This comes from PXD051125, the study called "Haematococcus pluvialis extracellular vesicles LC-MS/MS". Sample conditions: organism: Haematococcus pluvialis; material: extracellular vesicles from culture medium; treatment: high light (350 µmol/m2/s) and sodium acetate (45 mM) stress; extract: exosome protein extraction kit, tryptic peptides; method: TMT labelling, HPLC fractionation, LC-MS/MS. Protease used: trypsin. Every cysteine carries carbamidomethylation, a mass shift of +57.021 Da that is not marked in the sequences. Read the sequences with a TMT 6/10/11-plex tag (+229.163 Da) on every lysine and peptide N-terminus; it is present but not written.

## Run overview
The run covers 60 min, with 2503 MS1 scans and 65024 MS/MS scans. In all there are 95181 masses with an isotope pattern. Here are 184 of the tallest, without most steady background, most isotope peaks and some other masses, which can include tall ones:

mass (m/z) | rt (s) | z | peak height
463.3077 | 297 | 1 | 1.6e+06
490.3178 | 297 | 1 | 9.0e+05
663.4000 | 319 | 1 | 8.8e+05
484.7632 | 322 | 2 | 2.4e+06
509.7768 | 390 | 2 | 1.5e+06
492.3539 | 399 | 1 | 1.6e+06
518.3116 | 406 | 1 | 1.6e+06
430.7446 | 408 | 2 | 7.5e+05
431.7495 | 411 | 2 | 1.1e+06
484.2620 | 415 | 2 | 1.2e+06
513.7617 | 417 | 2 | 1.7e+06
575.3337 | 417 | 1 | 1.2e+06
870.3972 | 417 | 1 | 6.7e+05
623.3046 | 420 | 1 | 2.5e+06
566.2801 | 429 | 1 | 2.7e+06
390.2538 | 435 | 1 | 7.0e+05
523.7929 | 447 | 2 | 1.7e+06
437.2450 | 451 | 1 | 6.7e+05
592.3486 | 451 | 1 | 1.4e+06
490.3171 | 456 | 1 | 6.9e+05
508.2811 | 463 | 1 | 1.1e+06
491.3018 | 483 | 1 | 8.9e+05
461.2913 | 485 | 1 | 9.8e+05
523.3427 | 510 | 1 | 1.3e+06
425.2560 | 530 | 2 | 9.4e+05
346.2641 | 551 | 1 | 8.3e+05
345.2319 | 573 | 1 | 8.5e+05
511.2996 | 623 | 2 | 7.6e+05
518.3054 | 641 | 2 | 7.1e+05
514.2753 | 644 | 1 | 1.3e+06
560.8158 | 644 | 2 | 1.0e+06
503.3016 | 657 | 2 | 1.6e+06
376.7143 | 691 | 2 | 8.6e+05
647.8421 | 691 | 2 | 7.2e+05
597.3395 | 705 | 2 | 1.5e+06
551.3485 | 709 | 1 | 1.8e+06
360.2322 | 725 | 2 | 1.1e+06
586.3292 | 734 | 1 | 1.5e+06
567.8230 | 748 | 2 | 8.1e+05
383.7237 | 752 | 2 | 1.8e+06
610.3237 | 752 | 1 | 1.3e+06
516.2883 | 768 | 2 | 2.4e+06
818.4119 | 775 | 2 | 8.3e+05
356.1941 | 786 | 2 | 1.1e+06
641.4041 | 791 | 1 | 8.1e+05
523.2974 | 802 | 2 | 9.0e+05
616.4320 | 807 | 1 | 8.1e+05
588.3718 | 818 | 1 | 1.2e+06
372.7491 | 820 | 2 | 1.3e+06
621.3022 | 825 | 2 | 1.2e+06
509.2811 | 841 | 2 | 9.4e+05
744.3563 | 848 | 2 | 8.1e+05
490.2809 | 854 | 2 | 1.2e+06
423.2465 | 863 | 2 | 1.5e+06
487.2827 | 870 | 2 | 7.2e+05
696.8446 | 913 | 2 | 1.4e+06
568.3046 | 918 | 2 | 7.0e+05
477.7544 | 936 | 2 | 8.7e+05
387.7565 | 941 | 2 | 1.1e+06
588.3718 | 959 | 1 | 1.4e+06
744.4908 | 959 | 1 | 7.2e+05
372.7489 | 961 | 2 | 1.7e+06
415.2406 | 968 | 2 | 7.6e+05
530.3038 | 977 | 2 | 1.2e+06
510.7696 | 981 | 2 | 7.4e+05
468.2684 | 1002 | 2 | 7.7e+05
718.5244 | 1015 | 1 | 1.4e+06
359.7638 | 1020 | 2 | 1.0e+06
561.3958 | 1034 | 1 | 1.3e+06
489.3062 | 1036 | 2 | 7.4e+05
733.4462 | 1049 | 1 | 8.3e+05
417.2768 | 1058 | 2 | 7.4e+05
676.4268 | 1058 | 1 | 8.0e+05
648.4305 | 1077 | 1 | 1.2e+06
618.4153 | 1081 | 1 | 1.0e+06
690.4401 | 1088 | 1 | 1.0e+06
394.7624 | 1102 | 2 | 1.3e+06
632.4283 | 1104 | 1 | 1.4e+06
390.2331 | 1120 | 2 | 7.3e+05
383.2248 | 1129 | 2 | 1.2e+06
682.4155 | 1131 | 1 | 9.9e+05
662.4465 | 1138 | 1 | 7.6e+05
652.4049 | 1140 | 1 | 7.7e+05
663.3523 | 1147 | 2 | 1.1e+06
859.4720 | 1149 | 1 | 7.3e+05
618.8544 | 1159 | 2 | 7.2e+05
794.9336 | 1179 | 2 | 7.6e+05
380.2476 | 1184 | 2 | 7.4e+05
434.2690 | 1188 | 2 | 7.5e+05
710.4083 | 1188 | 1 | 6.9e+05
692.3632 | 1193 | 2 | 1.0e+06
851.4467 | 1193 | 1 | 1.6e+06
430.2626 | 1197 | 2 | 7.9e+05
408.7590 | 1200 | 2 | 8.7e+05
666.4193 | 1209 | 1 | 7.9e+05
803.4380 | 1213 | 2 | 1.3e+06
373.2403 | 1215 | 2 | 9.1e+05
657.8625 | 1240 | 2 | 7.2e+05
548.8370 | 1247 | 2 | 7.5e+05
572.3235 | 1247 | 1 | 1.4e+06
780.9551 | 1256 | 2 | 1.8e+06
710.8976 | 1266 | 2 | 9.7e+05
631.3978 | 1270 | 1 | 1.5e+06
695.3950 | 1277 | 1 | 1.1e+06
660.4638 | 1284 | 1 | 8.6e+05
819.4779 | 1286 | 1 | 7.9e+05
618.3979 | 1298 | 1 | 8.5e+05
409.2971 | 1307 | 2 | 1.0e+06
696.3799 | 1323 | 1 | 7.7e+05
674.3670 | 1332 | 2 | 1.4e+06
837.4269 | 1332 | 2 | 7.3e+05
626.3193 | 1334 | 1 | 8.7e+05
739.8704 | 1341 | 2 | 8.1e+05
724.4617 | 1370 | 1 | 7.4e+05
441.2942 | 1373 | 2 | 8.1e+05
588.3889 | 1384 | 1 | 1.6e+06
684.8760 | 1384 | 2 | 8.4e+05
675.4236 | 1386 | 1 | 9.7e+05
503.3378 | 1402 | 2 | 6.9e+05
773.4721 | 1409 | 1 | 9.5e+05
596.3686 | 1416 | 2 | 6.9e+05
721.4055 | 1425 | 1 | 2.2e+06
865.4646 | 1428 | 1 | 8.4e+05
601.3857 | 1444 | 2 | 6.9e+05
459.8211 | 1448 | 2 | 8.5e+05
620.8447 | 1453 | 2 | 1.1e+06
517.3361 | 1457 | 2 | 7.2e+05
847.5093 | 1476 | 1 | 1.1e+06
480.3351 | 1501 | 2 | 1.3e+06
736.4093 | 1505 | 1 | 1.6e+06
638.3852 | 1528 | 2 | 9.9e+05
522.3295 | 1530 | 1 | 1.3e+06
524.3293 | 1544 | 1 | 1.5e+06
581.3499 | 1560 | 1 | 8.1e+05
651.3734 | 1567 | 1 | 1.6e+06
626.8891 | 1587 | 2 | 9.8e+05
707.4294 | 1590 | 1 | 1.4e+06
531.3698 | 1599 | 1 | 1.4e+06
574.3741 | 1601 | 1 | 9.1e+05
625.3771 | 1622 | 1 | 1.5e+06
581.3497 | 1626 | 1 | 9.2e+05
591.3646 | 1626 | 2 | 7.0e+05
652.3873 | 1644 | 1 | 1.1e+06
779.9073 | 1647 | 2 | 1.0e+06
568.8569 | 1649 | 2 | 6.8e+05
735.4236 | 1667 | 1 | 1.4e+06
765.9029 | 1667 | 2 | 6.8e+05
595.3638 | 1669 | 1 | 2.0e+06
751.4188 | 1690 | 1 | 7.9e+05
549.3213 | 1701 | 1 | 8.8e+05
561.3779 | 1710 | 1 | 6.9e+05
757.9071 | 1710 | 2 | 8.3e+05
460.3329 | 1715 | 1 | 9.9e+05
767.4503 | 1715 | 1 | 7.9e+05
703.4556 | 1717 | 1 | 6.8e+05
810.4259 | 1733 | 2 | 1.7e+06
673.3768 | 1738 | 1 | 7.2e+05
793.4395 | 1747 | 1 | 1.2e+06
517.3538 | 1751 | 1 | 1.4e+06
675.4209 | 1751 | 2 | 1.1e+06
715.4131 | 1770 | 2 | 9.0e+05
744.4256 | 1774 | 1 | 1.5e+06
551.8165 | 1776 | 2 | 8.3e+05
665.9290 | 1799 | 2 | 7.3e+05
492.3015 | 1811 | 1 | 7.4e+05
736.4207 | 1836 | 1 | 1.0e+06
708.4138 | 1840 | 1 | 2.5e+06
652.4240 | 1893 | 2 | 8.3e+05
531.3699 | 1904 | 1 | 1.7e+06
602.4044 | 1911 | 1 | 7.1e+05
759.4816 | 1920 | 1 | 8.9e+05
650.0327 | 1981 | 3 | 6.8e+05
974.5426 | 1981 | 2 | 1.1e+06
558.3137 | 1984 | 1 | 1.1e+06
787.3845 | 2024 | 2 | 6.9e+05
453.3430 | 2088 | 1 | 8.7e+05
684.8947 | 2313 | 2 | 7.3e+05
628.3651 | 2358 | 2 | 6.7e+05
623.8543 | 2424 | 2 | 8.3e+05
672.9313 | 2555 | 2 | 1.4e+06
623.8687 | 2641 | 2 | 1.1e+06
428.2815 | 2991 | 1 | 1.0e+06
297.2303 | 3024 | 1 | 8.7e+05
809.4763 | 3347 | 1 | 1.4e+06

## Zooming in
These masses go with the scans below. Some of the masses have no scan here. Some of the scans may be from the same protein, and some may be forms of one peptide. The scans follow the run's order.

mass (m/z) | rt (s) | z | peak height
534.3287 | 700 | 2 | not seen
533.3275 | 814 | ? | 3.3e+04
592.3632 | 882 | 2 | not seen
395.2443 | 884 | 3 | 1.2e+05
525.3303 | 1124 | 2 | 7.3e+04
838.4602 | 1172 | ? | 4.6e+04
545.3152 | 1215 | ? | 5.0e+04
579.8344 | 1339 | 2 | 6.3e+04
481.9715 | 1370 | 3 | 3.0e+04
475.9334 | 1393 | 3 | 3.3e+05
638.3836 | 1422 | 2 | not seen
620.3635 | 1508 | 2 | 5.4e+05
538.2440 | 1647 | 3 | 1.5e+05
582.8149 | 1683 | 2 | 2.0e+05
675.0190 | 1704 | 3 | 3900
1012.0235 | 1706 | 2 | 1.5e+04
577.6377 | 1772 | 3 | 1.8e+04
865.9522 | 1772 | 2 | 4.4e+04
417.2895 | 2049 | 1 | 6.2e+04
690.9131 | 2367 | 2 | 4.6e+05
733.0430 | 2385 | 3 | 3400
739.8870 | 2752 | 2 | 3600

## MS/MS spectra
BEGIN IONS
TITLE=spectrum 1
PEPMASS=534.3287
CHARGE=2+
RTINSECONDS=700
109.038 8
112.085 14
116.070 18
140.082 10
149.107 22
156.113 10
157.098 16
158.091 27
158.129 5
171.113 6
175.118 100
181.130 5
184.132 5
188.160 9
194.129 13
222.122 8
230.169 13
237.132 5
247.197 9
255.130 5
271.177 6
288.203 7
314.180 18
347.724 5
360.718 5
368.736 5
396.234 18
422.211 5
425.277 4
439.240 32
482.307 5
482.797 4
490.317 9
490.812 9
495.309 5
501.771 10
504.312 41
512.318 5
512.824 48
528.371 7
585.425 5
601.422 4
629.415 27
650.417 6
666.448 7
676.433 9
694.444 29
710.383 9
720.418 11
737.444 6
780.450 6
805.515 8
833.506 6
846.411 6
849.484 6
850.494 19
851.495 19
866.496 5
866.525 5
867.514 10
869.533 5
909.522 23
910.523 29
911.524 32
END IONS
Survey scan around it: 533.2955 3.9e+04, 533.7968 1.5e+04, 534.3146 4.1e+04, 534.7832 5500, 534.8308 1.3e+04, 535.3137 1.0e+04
Proposed peptide: not identified

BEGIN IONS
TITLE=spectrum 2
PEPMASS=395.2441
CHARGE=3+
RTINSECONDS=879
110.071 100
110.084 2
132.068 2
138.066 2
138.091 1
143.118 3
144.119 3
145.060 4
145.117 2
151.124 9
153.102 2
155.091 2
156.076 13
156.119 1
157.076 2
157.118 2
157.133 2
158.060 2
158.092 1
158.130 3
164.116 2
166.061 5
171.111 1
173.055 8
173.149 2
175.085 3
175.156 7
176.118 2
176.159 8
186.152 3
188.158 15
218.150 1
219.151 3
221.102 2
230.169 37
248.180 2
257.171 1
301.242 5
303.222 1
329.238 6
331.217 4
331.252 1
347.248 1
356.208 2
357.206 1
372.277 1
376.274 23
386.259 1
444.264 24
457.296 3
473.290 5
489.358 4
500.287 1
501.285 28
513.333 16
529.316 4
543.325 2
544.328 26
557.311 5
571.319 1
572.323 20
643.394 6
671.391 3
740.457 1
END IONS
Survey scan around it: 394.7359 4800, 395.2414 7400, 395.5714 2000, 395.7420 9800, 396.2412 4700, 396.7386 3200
Proposed peptide: VN[+0.9840]GAVHK, 99%
Labelled peaks: imm. H = 110.071, intact tag = 230.169, b3 = 501.285, a4 = 544.328, b2 = 444.264, y1 = 376.274, b4 = 572.323, y2 = 513.333, internal N[+0.9840]G = 173.055, b1 = 329.238, a5 = 643.394, a3 = 473.290, a1 = 301.242, internal N[+0.9840]G-CO = 145.060, internal AV-CO = 143.118, b5 = 671.391, internal AV = 171.111, y2²⁺ = 257.171, y5 = 740.457

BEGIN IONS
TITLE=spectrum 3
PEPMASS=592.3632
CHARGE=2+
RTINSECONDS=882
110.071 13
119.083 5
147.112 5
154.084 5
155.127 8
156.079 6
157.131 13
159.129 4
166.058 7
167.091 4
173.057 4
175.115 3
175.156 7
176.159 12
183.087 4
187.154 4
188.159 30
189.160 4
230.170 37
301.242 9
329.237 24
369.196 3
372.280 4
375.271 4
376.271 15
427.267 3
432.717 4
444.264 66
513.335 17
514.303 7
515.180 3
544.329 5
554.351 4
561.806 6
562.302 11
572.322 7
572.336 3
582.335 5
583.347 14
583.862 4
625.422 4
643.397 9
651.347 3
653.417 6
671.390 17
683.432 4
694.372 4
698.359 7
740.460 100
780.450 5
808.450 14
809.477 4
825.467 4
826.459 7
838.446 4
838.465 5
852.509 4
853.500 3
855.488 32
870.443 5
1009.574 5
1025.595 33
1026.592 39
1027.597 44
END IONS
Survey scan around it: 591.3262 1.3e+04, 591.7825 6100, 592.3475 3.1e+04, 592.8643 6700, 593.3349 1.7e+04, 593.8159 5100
The same neutral mass as scan 2, at another charge and at about the same time. The peaks in common include that scan's b1, b2, b4, b5, y1, y2 and y5.
Proposed peptide: VN[+0.9840]GAVHK, 99%
Labelled peaks: y5 = 740.460, b2 = 444.264, intact tag = 230.170, y6 = 855.488, b1 = 329.237, y2 = 513.335, b5 = 671.390, y1 = 376.271, b6 = 808.450, imm. H = 110.071, a1 = 301.242, a5 = 643.397, b4 = 572.322, a4 = 544.329, a6 = 780.450, y6-NH3 = 838.465, y4 = 683.432, internal N[+0.9840]G = 173.057

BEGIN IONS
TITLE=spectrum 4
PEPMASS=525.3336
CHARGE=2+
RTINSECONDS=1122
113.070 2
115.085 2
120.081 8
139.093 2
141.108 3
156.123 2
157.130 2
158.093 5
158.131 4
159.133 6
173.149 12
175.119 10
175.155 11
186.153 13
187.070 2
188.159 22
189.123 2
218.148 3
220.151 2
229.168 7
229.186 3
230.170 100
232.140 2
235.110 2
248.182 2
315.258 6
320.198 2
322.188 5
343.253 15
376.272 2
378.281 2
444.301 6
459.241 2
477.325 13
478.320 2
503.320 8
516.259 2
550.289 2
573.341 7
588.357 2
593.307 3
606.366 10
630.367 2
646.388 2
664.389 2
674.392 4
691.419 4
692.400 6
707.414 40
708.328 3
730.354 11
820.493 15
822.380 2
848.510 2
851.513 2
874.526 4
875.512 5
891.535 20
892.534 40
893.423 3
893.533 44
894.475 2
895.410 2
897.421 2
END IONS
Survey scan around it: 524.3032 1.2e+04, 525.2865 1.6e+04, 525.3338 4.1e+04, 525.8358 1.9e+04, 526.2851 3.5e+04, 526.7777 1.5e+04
Proposed peptide: unidentified

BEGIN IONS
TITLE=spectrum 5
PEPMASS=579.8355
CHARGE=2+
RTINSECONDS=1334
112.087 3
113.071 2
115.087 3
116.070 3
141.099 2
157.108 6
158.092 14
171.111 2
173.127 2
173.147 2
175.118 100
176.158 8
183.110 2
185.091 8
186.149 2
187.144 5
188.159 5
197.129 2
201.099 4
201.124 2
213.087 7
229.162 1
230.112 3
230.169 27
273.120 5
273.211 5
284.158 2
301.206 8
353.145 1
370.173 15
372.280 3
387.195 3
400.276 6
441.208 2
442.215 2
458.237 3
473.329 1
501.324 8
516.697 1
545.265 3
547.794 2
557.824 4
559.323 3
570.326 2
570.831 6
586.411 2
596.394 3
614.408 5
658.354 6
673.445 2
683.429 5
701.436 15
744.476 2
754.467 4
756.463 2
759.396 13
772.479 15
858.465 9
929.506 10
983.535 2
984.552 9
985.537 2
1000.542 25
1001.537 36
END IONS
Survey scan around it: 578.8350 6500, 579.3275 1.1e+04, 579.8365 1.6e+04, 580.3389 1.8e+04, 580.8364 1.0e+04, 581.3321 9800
Proposed peptide: AVTISAPDR, 99%
Labelled peaks: y1 = 175.118, intact tag = 230.169, b6 = 772.479, b5 = 701.436, y3-NH3 = 370.173, y1-NH3 = 158.092, y7 = 759.396, b8 = 984.552, y8 = 858.465, b1 = 301.206, b3 = 501.324, internal PD-CO = 185.091, internal PD = 213.087, p-H2O²⁺ = 570.831, y1-H2O = 157.108, y6 = 658.354, b2 = 400.276, b4 = 614.408, y2-NH3 = 273.120, b5-H2O = 683.429, a1 = 273.211, b6-H2O = 754.467, y5 = 545.265, y4 = 458.237, a2 = 372.280, y3 = 387.195, imm. R-NH3 = 112.087, b4-H2O = 596.394, internal VT = 201.124, internal VT-H2O = 183.110, a5 = 673.445, internal VT-CO = 173.127, a4 = 586.411, y4-NH3 = 441.208, a6 = 744.476, a3 = 473.329

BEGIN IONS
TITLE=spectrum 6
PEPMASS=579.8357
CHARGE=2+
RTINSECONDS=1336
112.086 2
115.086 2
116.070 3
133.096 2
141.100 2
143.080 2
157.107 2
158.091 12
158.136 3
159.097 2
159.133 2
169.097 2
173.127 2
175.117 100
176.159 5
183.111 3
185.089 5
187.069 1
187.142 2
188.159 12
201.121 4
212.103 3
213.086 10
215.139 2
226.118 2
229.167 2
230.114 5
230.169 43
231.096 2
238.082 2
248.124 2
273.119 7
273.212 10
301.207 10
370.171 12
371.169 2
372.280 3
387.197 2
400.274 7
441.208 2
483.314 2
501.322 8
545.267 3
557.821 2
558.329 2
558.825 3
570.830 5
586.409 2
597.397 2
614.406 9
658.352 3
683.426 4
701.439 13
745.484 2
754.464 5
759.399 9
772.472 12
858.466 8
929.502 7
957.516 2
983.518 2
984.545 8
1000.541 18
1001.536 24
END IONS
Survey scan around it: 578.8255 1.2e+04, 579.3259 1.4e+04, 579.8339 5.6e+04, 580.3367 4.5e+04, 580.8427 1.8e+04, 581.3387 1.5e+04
The same precursor as scan 5 and at about the same time. The peaks in common include scan 5's b6, b8, y1, y3, y5, y6, y7 and y8.
Proposed peptide: AVTISAPDR, 99%
Labelled peaks: y1 = 175.117, intact tag = 230.169, b5 = 701.439, y3-NH3 = 370.171, b6 = 772.472, y1-NH3 = 158.091, internal PD = 213.086, a1 = 273.212, b1 = 301.207, b4 = 614.406, y7 = 759.399, y8 = 858.466, b8 = 984.545, b3 = 501.322, y2-NH3 = 273.119, b2 = 400.274, b6-H2O = 754.464, p-H2O²⁺ = 570.830, b5-H2O = 683.426, internal VT = 201.121, y6 = 658.352, internal VT-H2O = 183.111, y5 = 545.267, a2 = 372.280, internal AP = 169.097, a4 = 586.409, internal TI-CO = 187.142, internal VT-CO = 173.127, internal TI = 215.139, y1-H2O = 157.107, imm. R-NH3 = 112.086, internal AP-CO = 141.100, b3-H2O = 483.314, y3 = 387.197, y1-NH3 isotope = 159.097, y4-NH3 = 441.208

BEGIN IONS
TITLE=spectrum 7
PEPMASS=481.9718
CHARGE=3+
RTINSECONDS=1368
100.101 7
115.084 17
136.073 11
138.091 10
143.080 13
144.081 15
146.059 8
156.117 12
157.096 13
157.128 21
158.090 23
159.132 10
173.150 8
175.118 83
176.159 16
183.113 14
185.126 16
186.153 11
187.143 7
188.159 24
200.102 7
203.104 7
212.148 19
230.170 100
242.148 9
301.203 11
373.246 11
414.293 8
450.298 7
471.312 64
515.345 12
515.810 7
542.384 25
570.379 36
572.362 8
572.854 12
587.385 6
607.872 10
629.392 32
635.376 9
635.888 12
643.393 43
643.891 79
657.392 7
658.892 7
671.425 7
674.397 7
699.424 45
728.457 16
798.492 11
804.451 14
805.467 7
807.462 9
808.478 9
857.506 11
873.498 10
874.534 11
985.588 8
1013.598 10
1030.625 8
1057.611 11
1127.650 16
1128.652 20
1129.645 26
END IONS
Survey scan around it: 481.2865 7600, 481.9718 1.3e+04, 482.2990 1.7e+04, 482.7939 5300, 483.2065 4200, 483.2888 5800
Proposed peptide: ALGVEVNKR, 99%
Labelled peaks: intact tag = 230.170, y1 = 175.118, b3 = 471.312, b5 = 699.424, b4 = 570.379, y3-NH3 = 629.392, a4 = 542.384, y1-NH3 = 158.090, y4-NH3 = 728.457, y2-NH3 = 515.345, b1 = 301.203, y5 = 874.534, b6 = 798.492, y5-NH3 = 857.506, y4²⁺ = 373.246, y7-NH3 = 1013.598, y7 = 1030.625, b2 = 414.293, y8²⁺ = 572.362, y7²⁺ = 515.810, a5 = 671.425

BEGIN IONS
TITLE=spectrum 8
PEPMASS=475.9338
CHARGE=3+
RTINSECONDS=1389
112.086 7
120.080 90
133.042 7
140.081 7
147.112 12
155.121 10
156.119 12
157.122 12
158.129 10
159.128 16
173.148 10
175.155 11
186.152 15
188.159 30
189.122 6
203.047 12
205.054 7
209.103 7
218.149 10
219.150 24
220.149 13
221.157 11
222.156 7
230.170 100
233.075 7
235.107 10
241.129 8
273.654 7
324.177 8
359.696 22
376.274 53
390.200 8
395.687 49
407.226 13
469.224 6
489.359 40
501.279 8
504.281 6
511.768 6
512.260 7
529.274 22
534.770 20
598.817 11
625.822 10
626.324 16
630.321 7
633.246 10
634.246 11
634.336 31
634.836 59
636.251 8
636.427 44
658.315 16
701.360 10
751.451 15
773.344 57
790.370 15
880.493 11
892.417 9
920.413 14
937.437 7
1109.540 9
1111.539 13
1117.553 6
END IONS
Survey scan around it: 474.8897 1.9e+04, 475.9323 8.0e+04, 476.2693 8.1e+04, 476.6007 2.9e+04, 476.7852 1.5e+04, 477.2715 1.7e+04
Proposed peptide: CREDFLK, 99%
Labelled peaks: intact tag = 230.170, imm. F = 120.080, b4-NH3 = 773.344, y1 = 376.274, b4²⁺ = 395.687, y3 = 636.427, y2 = 489.359, b2-NH3 = 529.274, b3-NH3 = 658.315, b4 = 790.370, y4 = 751.451, b5-NH3 = 920.413, y5 = 880.493, b1 = 390.200, b2²⁺ = 273.654, b5 = 937.437, imm. C(cam) = 133.042, imm. R-NH3 = 112.086, b5²⁺ = 469.224

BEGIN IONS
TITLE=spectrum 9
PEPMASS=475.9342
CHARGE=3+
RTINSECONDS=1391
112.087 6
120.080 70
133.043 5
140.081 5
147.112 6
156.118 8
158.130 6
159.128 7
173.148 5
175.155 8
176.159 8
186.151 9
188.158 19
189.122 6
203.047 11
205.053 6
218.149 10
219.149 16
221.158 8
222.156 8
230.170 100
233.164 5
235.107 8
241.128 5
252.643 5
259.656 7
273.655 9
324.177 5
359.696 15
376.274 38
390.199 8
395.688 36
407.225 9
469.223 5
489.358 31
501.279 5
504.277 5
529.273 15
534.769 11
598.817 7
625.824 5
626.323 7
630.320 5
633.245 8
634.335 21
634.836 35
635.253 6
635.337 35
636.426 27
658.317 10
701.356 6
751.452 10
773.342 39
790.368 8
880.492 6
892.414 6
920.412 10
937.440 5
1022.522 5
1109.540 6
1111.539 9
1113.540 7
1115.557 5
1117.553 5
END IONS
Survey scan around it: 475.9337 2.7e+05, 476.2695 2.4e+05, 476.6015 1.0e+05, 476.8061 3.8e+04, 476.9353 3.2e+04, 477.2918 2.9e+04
Same precursor as scan 8 and at about the same time. Recurring here: that scan's b4²⁺, b5, b5²⁺, y1, y2, y3, y4 and y5.
Proposed peptide: CREDFLK, 99%
Labelled peaks: intact tag = 230.170, imm. F = 120.080, b4-NH3 = 773.342, y1 = 376.274, b4²⁺ = 395.688, y2 = 489.358, y3 = 636.426, b2-NH3 = 529.273, b5-NH3 = 920.412, y4 = 751.452, b3-NH3 = 658.317, b2²⁺ = 273.655, b4 = 790.368, b1 = 390.199, imm. R-NH3 = 112.087, y5 = 880.492, imm. C(cam) = 133.043, b5²⁺ = 469.223, b5 = 937.440

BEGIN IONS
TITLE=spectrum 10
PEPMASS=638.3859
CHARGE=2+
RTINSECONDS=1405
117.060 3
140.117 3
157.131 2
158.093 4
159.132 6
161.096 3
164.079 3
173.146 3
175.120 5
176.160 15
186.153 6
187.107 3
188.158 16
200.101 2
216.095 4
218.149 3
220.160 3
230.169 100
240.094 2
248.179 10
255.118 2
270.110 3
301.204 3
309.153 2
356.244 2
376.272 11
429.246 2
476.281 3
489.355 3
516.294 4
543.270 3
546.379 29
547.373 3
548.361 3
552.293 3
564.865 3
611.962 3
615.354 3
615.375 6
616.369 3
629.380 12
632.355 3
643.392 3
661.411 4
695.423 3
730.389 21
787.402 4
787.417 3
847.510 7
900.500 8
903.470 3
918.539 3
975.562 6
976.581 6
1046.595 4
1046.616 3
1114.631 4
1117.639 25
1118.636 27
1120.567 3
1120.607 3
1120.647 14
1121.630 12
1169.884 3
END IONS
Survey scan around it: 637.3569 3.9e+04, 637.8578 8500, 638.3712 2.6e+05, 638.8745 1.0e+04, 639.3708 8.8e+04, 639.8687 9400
Proposed peptide: AGASVN[+0.9840]GIK, 99%
Labelled peaks: intact tag = 230.169, y3 = 546.379, b6 = 730.389, p-H2O²⁺ = 629.380, y1 = 376.272, b8 = 900.500, y6 = 847.510, b5 = 615.375, y8 = 975.562, internal GAS = 216.095, y4 = 661.411, b4 = 516.294, y7 = 918.539, b1 = 301.204, y2 = 489.355, y4-H2O = 643.392, b7 = 787.417

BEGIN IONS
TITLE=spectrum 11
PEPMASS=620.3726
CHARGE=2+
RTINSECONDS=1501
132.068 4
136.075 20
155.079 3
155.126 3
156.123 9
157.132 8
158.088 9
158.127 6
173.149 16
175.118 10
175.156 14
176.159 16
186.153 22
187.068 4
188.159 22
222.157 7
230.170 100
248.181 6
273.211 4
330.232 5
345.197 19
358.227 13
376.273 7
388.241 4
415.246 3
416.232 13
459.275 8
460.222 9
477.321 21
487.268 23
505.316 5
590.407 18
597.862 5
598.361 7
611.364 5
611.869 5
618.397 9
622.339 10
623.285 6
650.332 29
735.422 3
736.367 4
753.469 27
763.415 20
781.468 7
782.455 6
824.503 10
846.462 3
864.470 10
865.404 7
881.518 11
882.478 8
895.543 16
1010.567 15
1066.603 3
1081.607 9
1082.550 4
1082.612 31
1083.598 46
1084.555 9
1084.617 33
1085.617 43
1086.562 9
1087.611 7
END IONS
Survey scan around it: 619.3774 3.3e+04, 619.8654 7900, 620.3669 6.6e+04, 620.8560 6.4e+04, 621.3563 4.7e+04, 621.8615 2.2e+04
Proposed peptide: DAAYITK, 90%
Labelled peaks: intact tag = 230.170, b4 = 650.332, y4 = 753.469, b3 = 487.268, y2 = 477.321, imm. Y = 136.075, b5 = 763.415, b1 = 345.197, y3 = 590.407, y6 = 895.543, b2 = 416.232, a4 = 622.339, b6 = 864.470, y5 = 824.503, a3 = 459.275, y1 = 376.273, p-H2O²⁺ isotope = 611.869, p-H2O²⁺ = 611.364, a2 = 388.241, b6-H2O = 846.462, a5 = 735.422

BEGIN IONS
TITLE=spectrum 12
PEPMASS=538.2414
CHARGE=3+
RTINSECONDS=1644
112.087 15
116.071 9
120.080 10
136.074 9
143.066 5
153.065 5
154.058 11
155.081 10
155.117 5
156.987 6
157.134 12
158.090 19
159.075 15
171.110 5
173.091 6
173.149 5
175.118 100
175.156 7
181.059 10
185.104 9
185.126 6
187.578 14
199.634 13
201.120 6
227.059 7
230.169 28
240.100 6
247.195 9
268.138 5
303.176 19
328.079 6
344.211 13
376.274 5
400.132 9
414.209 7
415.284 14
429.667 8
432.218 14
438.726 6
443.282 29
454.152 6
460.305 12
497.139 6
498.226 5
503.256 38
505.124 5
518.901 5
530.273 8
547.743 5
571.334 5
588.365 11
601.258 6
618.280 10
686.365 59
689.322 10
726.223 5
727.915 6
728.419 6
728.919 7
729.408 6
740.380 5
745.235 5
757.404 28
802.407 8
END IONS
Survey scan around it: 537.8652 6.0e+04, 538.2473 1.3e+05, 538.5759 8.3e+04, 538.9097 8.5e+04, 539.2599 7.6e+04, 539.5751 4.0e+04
Proposed peptide: unidentified

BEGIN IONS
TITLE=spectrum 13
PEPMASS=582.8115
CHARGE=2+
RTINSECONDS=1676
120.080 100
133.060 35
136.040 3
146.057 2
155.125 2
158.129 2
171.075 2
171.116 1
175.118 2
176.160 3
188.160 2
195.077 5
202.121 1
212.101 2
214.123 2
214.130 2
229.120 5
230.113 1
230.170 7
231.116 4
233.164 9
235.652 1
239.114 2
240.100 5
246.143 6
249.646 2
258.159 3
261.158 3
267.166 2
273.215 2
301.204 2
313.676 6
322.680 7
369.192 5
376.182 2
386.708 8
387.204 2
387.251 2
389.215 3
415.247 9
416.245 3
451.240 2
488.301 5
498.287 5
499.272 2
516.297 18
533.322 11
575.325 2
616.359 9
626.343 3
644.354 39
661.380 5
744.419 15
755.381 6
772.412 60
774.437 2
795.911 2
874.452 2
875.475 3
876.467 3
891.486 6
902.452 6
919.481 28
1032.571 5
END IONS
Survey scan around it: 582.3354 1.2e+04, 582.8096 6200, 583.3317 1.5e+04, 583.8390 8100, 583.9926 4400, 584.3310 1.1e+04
Proposed peptide: ANTQQFLN, 99%
Labelled peaks: imm. F = 120.080, b5 = 772.412, b4 = 644.354, y1 = 133.060, b6 = 919.481, b3 = 516.297, a5 = 744.419, internal FL-CO = 233.164, b2 = 415.247, a4 = 616.359, intact tag = 230.170, b6-NH3 = 902.452, a6 = 891.486, y2 = 246.143, b5-NH3 = 755.381, b3-H2O = 498.287, y2-NH3 = 229.120, a3 = 488.301, b7 = 1032.571, internal FL = 261.158, internal QFL = 389.215, b4-H2O = 626.343, b3-NH3 = 499.272, a1 = 273.215, y3-NH3 = 376.182, b1 = 301.204, internal TQ-H2O = 212.101, a2 = 387.251, internal TQ = 230.113

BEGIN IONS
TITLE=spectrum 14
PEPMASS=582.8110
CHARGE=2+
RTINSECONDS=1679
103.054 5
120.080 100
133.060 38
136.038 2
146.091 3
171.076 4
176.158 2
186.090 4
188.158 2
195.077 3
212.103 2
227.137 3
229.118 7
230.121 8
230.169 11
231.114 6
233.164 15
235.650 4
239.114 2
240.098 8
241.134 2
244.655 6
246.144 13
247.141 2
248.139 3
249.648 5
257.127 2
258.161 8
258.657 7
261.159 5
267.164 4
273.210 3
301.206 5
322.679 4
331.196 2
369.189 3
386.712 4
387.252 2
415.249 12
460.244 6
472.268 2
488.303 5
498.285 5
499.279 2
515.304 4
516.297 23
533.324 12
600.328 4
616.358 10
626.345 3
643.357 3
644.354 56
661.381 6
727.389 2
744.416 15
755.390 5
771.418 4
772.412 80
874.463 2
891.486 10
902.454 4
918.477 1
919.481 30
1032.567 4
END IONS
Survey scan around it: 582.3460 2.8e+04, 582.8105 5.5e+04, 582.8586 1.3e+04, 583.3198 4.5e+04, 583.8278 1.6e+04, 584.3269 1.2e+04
Same precursor as scan 13 and at about the same time. Recurring here: scan 13's b2, b3, b4, b5, b6, b7, y1 and y2.
Proposed peptide: ANTQQFLN, 99%
Labelled peaks: imm. F = 120.080, b5 = 772.412, b4 = 644.354, y1 = 133.060, b6 = 919.481, b3 = 516.297, internal FL-CO = 233.164, a5 = 744.416, y2 = 246.144, b2 = 415.249, intact tag = 230.169, a4 = 616.358, a6 = 891.486, y2-NH3 = 229.118, internal FL = 261.159, b1 = 301.206, b5-NH3 = 755.390, b3-H2O = 498.285, a3 = 488.303, b6-NH3 = 902.454, b7 = 1032.567, b4-H2O = 626.345, a1 = 273.210, a2 = 387.252

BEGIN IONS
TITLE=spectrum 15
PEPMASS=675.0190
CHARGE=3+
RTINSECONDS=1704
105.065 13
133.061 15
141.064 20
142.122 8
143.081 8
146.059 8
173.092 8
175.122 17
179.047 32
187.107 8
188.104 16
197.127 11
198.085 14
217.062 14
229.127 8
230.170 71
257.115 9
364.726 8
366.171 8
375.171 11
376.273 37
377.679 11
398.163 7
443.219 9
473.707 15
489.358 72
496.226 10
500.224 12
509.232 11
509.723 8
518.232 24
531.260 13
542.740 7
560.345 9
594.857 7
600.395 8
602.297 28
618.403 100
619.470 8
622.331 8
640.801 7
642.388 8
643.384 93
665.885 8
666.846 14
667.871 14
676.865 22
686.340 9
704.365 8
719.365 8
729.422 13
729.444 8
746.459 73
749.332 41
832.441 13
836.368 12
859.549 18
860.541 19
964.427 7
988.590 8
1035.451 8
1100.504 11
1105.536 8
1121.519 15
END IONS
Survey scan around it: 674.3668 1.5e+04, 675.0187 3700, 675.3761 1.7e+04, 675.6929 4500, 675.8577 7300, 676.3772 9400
Proposed peptide: GDEAM[+15.9949]SQAELQEIK, 99%
Labelled peaks: y3 = 618.403, y4 = 746.459, y2 = 489.358, intact tag = 230.170, b5 = 749.332, y1 = 376.273, b4 = 602.297, y5 = 859.549, b3 = 531.260, b6 = 836.368, b9-CH4SO = 1100.504, y3-H2O = 600.395, y4-NH3 = 729.444, b8 = 1035.451, y4-H2O²⁺ = 364.726, y6 = 988.590, b7 = 964.427

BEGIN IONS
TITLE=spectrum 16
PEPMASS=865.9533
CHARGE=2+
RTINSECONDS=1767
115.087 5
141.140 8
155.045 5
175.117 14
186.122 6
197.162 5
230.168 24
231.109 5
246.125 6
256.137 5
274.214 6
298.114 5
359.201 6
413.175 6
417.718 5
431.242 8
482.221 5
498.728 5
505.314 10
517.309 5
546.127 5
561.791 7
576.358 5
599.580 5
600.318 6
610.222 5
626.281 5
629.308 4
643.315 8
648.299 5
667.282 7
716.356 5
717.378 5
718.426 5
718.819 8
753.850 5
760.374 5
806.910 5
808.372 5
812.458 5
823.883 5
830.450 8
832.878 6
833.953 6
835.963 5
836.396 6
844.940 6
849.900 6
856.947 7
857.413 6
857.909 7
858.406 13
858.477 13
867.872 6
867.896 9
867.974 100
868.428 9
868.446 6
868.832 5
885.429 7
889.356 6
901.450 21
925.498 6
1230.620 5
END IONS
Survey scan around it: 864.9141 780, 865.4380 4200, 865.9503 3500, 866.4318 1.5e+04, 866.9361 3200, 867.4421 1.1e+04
Proposed peptide: GGSASAGLGPSPFGPSR, 90%
Labelled peaks: intact tag = 230.168, y9 = 901.450, y1 = 175.117, y6-NH3 = 643.315, b3 = 431.242, b8 = 830.450, p-H2O²⁺ = 856.947, y3 = 359.201, b7 = 717.378

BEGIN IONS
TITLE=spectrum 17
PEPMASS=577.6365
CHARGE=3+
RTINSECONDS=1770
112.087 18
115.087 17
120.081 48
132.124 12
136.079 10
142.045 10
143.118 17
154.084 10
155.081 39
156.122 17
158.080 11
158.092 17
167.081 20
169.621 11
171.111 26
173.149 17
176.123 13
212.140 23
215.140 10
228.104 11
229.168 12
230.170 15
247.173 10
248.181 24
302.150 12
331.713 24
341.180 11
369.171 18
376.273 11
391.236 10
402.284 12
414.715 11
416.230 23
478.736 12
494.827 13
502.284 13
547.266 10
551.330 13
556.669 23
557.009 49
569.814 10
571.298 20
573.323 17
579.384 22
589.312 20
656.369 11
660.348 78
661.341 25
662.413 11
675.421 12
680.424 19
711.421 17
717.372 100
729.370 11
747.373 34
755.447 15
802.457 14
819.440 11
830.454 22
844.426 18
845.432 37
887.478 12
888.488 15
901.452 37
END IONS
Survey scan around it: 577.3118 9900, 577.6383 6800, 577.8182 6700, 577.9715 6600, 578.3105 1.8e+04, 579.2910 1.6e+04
Same neutral mass as scan 16, at another charge and at about the same time. Shared peaks include that scan's b7, b8 and y9.
Proposed peptide: GGSASAGLGPSPFGPSR, 99%
Labelled peaks: b7 = 717.372, b6 = 660.348, imm. F = 120.081, y9 = 901.452, y7 = 747.373, y4 = 416.230, b8 = 830.454, b5 = 589.312, b5-H2O = 571.298, imm. R-NH3 = 112.087, y8 = 844.426, y1-NH3 = 158.092, intact tag = 230.170, a8 = 802.457, b4 = 502.284, b9 = 887.478, internal PFG = 302.150, y7-H2O = 729.370

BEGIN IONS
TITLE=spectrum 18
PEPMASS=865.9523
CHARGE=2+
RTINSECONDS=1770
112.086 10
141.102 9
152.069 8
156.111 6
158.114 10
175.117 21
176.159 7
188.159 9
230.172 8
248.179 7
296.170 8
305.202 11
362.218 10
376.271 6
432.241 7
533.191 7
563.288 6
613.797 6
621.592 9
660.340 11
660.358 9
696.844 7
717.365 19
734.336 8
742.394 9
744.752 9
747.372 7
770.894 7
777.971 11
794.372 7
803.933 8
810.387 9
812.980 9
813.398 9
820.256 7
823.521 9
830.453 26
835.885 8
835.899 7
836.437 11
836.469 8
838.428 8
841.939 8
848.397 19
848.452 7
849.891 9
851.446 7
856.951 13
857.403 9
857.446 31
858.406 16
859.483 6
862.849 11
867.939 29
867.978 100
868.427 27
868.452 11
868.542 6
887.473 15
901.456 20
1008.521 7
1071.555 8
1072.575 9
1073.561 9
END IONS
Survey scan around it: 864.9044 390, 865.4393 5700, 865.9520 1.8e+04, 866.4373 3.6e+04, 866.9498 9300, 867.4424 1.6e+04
Same precursor as scan 16 and at about the same time. Shared peaks include scan 16's b7, b8, y1 and y9.
Proposed peptide: GGSASAGLGPSPFGPSR, 99%
Labelled peaks: p-NH3²⁺ = 857.446, b8 = 830.453, y1 = 175.117, y9 = 901.456, b7 = 717.365, b9 = 887.473, p-H2O²⁺ = 856.951, y6 = 660.340, imm. R-NH3 = 112.086, b11 = 1071.555, y7 = 747.372, y5 = 563.288

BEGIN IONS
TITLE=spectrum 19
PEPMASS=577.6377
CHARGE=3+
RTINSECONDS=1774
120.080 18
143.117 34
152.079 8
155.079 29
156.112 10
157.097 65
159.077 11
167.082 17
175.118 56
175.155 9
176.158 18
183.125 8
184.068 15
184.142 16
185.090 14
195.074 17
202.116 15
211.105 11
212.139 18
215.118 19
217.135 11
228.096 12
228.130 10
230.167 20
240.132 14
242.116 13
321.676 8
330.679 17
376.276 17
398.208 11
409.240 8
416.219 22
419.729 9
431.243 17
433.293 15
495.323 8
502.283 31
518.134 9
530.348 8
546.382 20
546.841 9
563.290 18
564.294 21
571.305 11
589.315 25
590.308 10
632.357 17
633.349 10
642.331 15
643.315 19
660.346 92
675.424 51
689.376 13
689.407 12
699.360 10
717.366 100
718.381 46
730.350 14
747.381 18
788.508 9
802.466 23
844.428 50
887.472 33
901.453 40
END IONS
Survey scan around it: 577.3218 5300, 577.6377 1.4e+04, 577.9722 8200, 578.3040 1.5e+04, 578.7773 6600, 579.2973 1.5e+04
The same neutral mass as scan 16, at another charge and at about the same time. Recurring here: scan 16's b3, b7, y1 and y9.
Proposed peptide: GGSASAGLGPSPFGPSR, 99%
Labelled peaks: b7 = 717.366, b6 = 660.346, internal PS-CO = 157.097, y1 = 175.118, y8 = 844.428, y9 = 901.453, b9 = 887.472, b4 = 502.283, internal GP = 155.079, b5 = 589.315, y4 = 416.219, intact tag = 230.167, y6-NH3 = 643.315, y7 = 747.381, y5 = 563.290, imm. F = 120.080, b3 = 431.243, a6 = 632.357, y6²⁺ = 330.679, internal PS-H2O = 167.082, b6-H2O = 642.331, y7-NH3 = 730.350, internal PS = 185.090, a7 = 689.376, y4-H2O = 398.208, internal SA = 159.077, b5-H2O = 571.305, b7-H2O = 699.360, y6-H2O²⁺ = 321.676

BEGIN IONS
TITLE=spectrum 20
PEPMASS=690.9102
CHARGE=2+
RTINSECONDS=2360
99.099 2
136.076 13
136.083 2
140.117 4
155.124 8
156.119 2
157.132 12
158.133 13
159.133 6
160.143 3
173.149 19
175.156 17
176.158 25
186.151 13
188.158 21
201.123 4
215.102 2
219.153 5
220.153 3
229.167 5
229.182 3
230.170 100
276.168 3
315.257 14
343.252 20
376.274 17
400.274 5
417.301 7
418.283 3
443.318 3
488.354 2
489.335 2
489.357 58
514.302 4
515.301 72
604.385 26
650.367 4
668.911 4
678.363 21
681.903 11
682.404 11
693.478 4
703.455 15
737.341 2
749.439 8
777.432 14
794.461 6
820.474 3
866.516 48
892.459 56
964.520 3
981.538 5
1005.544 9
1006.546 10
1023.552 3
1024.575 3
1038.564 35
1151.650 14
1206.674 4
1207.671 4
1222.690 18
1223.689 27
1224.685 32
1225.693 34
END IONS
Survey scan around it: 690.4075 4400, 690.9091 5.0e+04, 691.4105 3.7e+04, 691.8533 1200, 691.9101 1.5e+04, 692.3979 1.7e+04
Proposed peptide: IGDYVDIK, 99%
Labelled peaks: intact tag = 230.170, b3 = 515.301, y2 = 489.357, b6 = 892.459, y5 = 866.516, y7 = 1038.564, y3 = 604.385, b4 = 678.363, b1 = 343.252, y1 = 376.274, y4 = 703.455, a1 = 315.257, b5 = 777.432, imm. Y = 136.076, p-H2O²⁺ isotope = 682.404, p-H2O²⁺ = 681.903, b7 isotope = 1006.546, b7 = 1005.544, a5 = 749.439, b2 = 400.274, y6 = 981.538, a4 = 650.367, y6-NH3 = 964.520, internal VD = 215.102

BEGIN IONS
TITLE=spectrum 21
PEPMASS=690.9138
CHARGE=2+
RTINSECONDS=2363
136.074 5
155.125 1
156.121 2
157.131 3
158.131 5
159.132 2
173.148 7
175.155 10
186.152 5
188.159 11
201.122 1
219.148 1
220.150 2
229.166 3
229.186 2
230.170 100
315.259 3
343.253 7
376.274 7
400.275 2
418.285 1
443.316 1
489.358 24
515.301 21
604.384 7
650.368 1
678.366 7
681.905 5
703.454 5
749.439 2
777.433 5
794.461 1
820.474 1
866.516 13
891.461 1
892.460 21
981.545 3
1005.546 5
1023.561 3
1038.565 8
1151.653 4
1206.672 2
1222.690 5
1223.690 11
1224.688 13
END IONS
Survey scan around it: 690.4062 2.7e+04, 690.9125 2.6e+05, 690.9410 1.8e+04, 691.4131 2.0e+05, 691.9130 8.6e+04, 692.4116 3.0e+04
The same precursor as scan 20 and at about the same time. Recurring here: scan 20's b7, y1, y2, y3, y4, y5, y6 and y7.
Proposed peptide: IGDYVDIK, 99%
Labelled peaks: intact tag = 230.170, y2 = 489.358, b3 = 515.301, b6 = 892.460, y5 = 866.516, y7 = 1038.565, y3 = 604.384, b4 = 678.366, b1 = 343.253, y1 = 376.274, imm. Y = 136.074, b5 = 777.433, p-H2O²⁺ = 681.905, y4 = 703.454, b7 = 1005.546, a1 = 315.259, y6 = 981.545, a5 = 749.439, b2 = 400.275, a4 = 650.368

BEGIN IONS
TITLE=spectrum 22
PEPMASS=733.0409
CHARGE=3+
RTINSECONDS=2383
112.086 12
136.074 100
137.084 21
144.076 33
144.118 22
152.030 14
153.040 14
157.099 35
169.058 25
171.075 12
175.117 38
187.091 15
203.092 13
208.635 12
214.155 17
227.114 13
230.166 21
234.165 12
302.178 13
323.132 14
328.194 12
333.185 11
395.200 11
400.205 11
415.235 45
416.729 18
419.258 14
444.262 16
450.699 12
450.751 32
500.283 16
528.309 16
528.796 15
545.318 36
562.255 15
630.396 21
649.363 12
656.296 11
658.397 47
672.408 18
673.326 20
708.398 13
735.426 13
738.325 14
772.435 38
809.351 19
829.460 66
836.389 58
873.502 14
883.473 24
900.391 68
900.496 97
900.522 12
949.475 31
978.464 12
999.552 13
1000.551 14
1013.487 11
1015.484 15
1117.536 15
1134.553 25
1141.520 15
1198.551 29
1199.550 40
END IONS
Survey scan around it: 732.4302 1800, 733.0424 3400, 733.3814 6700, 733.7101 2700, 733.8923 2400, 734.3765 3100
Proposed peptide: DVTLNGAVGQLYQEM[+15.9949]ASR, 99%
Labelled peaks: imm. Y = 136.074, b7 = 900.496, y7 = 900.391, b6 = 829.460, y7-CH4SO = 836.389, b4 = 658.397, y10 isotope = 1199.550, y1 = 175.117, b5 = 772.435, b3 = 545.318, y8-CH4SO = 949.475, y10 = 1198.551, y10-CH4SO = 1134.553, b7-NH3 = 883.473, y6-CH4SO = 673.326, b2 = 444.262, y9 = 1141.520, y9-H2O²⁺ = 562.255, b8 isotope = 1000.551, b8 = 999.552, imm. R-NH3 = 112.086, y7²⁺ = 450.699, y3 = 333.185, y8 = 1013.487

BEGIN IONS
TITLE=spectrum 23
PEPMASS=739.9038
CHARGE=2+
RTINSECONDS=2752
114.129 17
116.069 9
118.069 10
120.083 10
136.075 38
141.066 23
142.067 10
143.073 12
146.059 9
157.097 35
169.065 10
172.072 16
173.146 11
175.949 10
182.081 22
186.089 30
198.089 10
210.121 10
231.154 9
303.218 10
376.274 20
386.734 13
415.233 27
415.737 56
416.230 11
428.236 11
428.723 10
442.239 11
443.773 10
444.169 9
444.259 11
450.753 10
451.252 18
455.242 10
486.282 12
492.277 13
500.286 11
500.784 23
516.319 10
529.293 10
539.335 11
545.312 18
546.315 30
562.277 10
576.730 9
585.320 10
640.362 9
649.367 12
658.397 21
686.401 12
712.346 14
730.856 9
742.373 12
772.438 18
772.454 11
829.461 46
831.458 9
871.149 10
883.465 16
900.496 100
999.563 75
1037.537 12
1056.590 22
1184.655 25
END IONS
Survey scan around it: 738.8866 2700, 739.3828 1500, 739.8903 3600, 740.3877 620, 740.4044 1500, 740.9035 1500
Relative to scan 22, this peptide measures about 718.31 Da lighter. Shared peaks include that scan's b3, b4, b5, b6, b7 and b8. Moved by the same mass: that scan's y7 to 182.081 (y1 here).
Proposed peptide: DVTLNGAVGQLY, 99%
Labelled peaks: b7 = 900.496, b8 = 999.563, b6 = 829.461, imm. Y = 136.075, b10 = 1184.655, b9 = 1056.590, y1 = 182.081, b4 = 658.397, b5 = 772.438, b3 = 545.312, b7-NH3 = 883.465

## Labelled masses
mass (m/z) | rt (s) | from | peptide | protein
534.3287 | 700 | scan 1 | not assigned | -
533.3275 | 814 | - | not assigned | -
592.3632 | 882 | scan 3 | VN[+0.9840]GAVHK | 60S ribosomal protein L21-1 (A0A699ZXY8)
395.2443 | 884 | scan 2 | VN[+0.9840]GAVHK | 60S ribosomal protein L21-1 (A0A699ZXY8)
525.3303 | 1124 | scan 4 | not assigned | -
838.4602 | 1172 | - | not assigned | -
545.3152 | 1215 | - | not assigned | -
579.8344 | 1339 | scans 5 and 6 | AVTISAPDR | K Homology domain-containing protein (A0A699ZK01)
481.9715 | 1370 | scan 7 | ALGVEVNKR | 60S ribosomal protein L21-1 (A0A699ZXY8)
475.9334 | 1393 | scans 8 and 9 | CREDFLK | 60S ribosomal protein L21-1 (A0A699ZXY8)
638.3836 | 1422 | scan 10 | AGASVN[+0.9840]GIK | K Homology domain-containing protein (A0A699ZK01)
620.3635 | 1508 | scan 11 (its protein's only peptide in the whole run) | DAAYITK | D-aminoacyl-tRNA deacylase (A0A699ZPR4) (rests on one peptide)
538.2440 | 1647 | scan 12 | not assigned | -
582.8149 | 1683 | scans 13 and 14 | ANTQQFLN | 60S ribosomal protein L18a (A0A6A0AKB0)
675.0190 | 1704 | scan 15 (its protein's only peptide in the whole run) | GDEAM[+15.9949]SQAELQEIK | ERD4-related membrane protein (A0A699YD39) (rests on one peptide)
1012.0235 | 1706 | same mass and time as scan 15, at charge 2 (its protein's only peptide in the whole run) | GDEAM[+15.9949]SQAELQEIK | ERD4-related membrane protein (A0A699YD39) (rests on one peptide)
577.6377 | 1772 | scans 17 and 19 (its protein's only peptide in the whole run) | GGSASAGLGPSPFGPSR | RRM domain-containing protein (A0A699ZIZ3) (rests on one peptide)
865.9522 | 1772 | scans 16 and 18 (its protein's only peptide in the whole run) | GGSASAGLGPSPFGPSR | RRM domain-containing protein (A0A699ZIZ3) (rests on one peptide)
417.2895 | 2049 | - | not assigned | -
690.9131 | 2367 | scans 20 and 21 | IGDYVDIK | 60S ribosomal protein L21-1 (A0A699ZXY8)
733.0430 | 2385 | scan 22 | DVTLNGAVGQLYQEM[+15.9949]ASR | 60S ribosomal protein L18a (A0A6A0AKB0)
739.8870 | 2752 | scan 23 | DVTLNGAVGQLY | 60S ribosomal protein L18a (A0A6A0AKB0)

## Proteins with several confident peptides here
- Scans 2, 3, 7, 8, 9, 20 and 21: 4 peptides of 60S ribosomal protein L21-1 (HaLaN_21192, A0A699ZXY8, Haematococcus lacustris). These scans cover residues 23-37, 58-66 and 88-94 of its 114 residues.
- Scans 5, 6 and 10: 2 peptides of K Homology domain-containing protein (HaLaN_16234, A0A699ZK01, Haematococcus lacustris). These scans cover residues 68-76 and 117-125 of its 176 residues.
- Scans 13, 14, 22 and 23: 3 peptides of 60S ribosomal protein L18a (HaLaN_31966, A0A6A0AKB0, Haematococcus lacustris). These scans cover residues 102-119 and 143-150 of its 183 residues.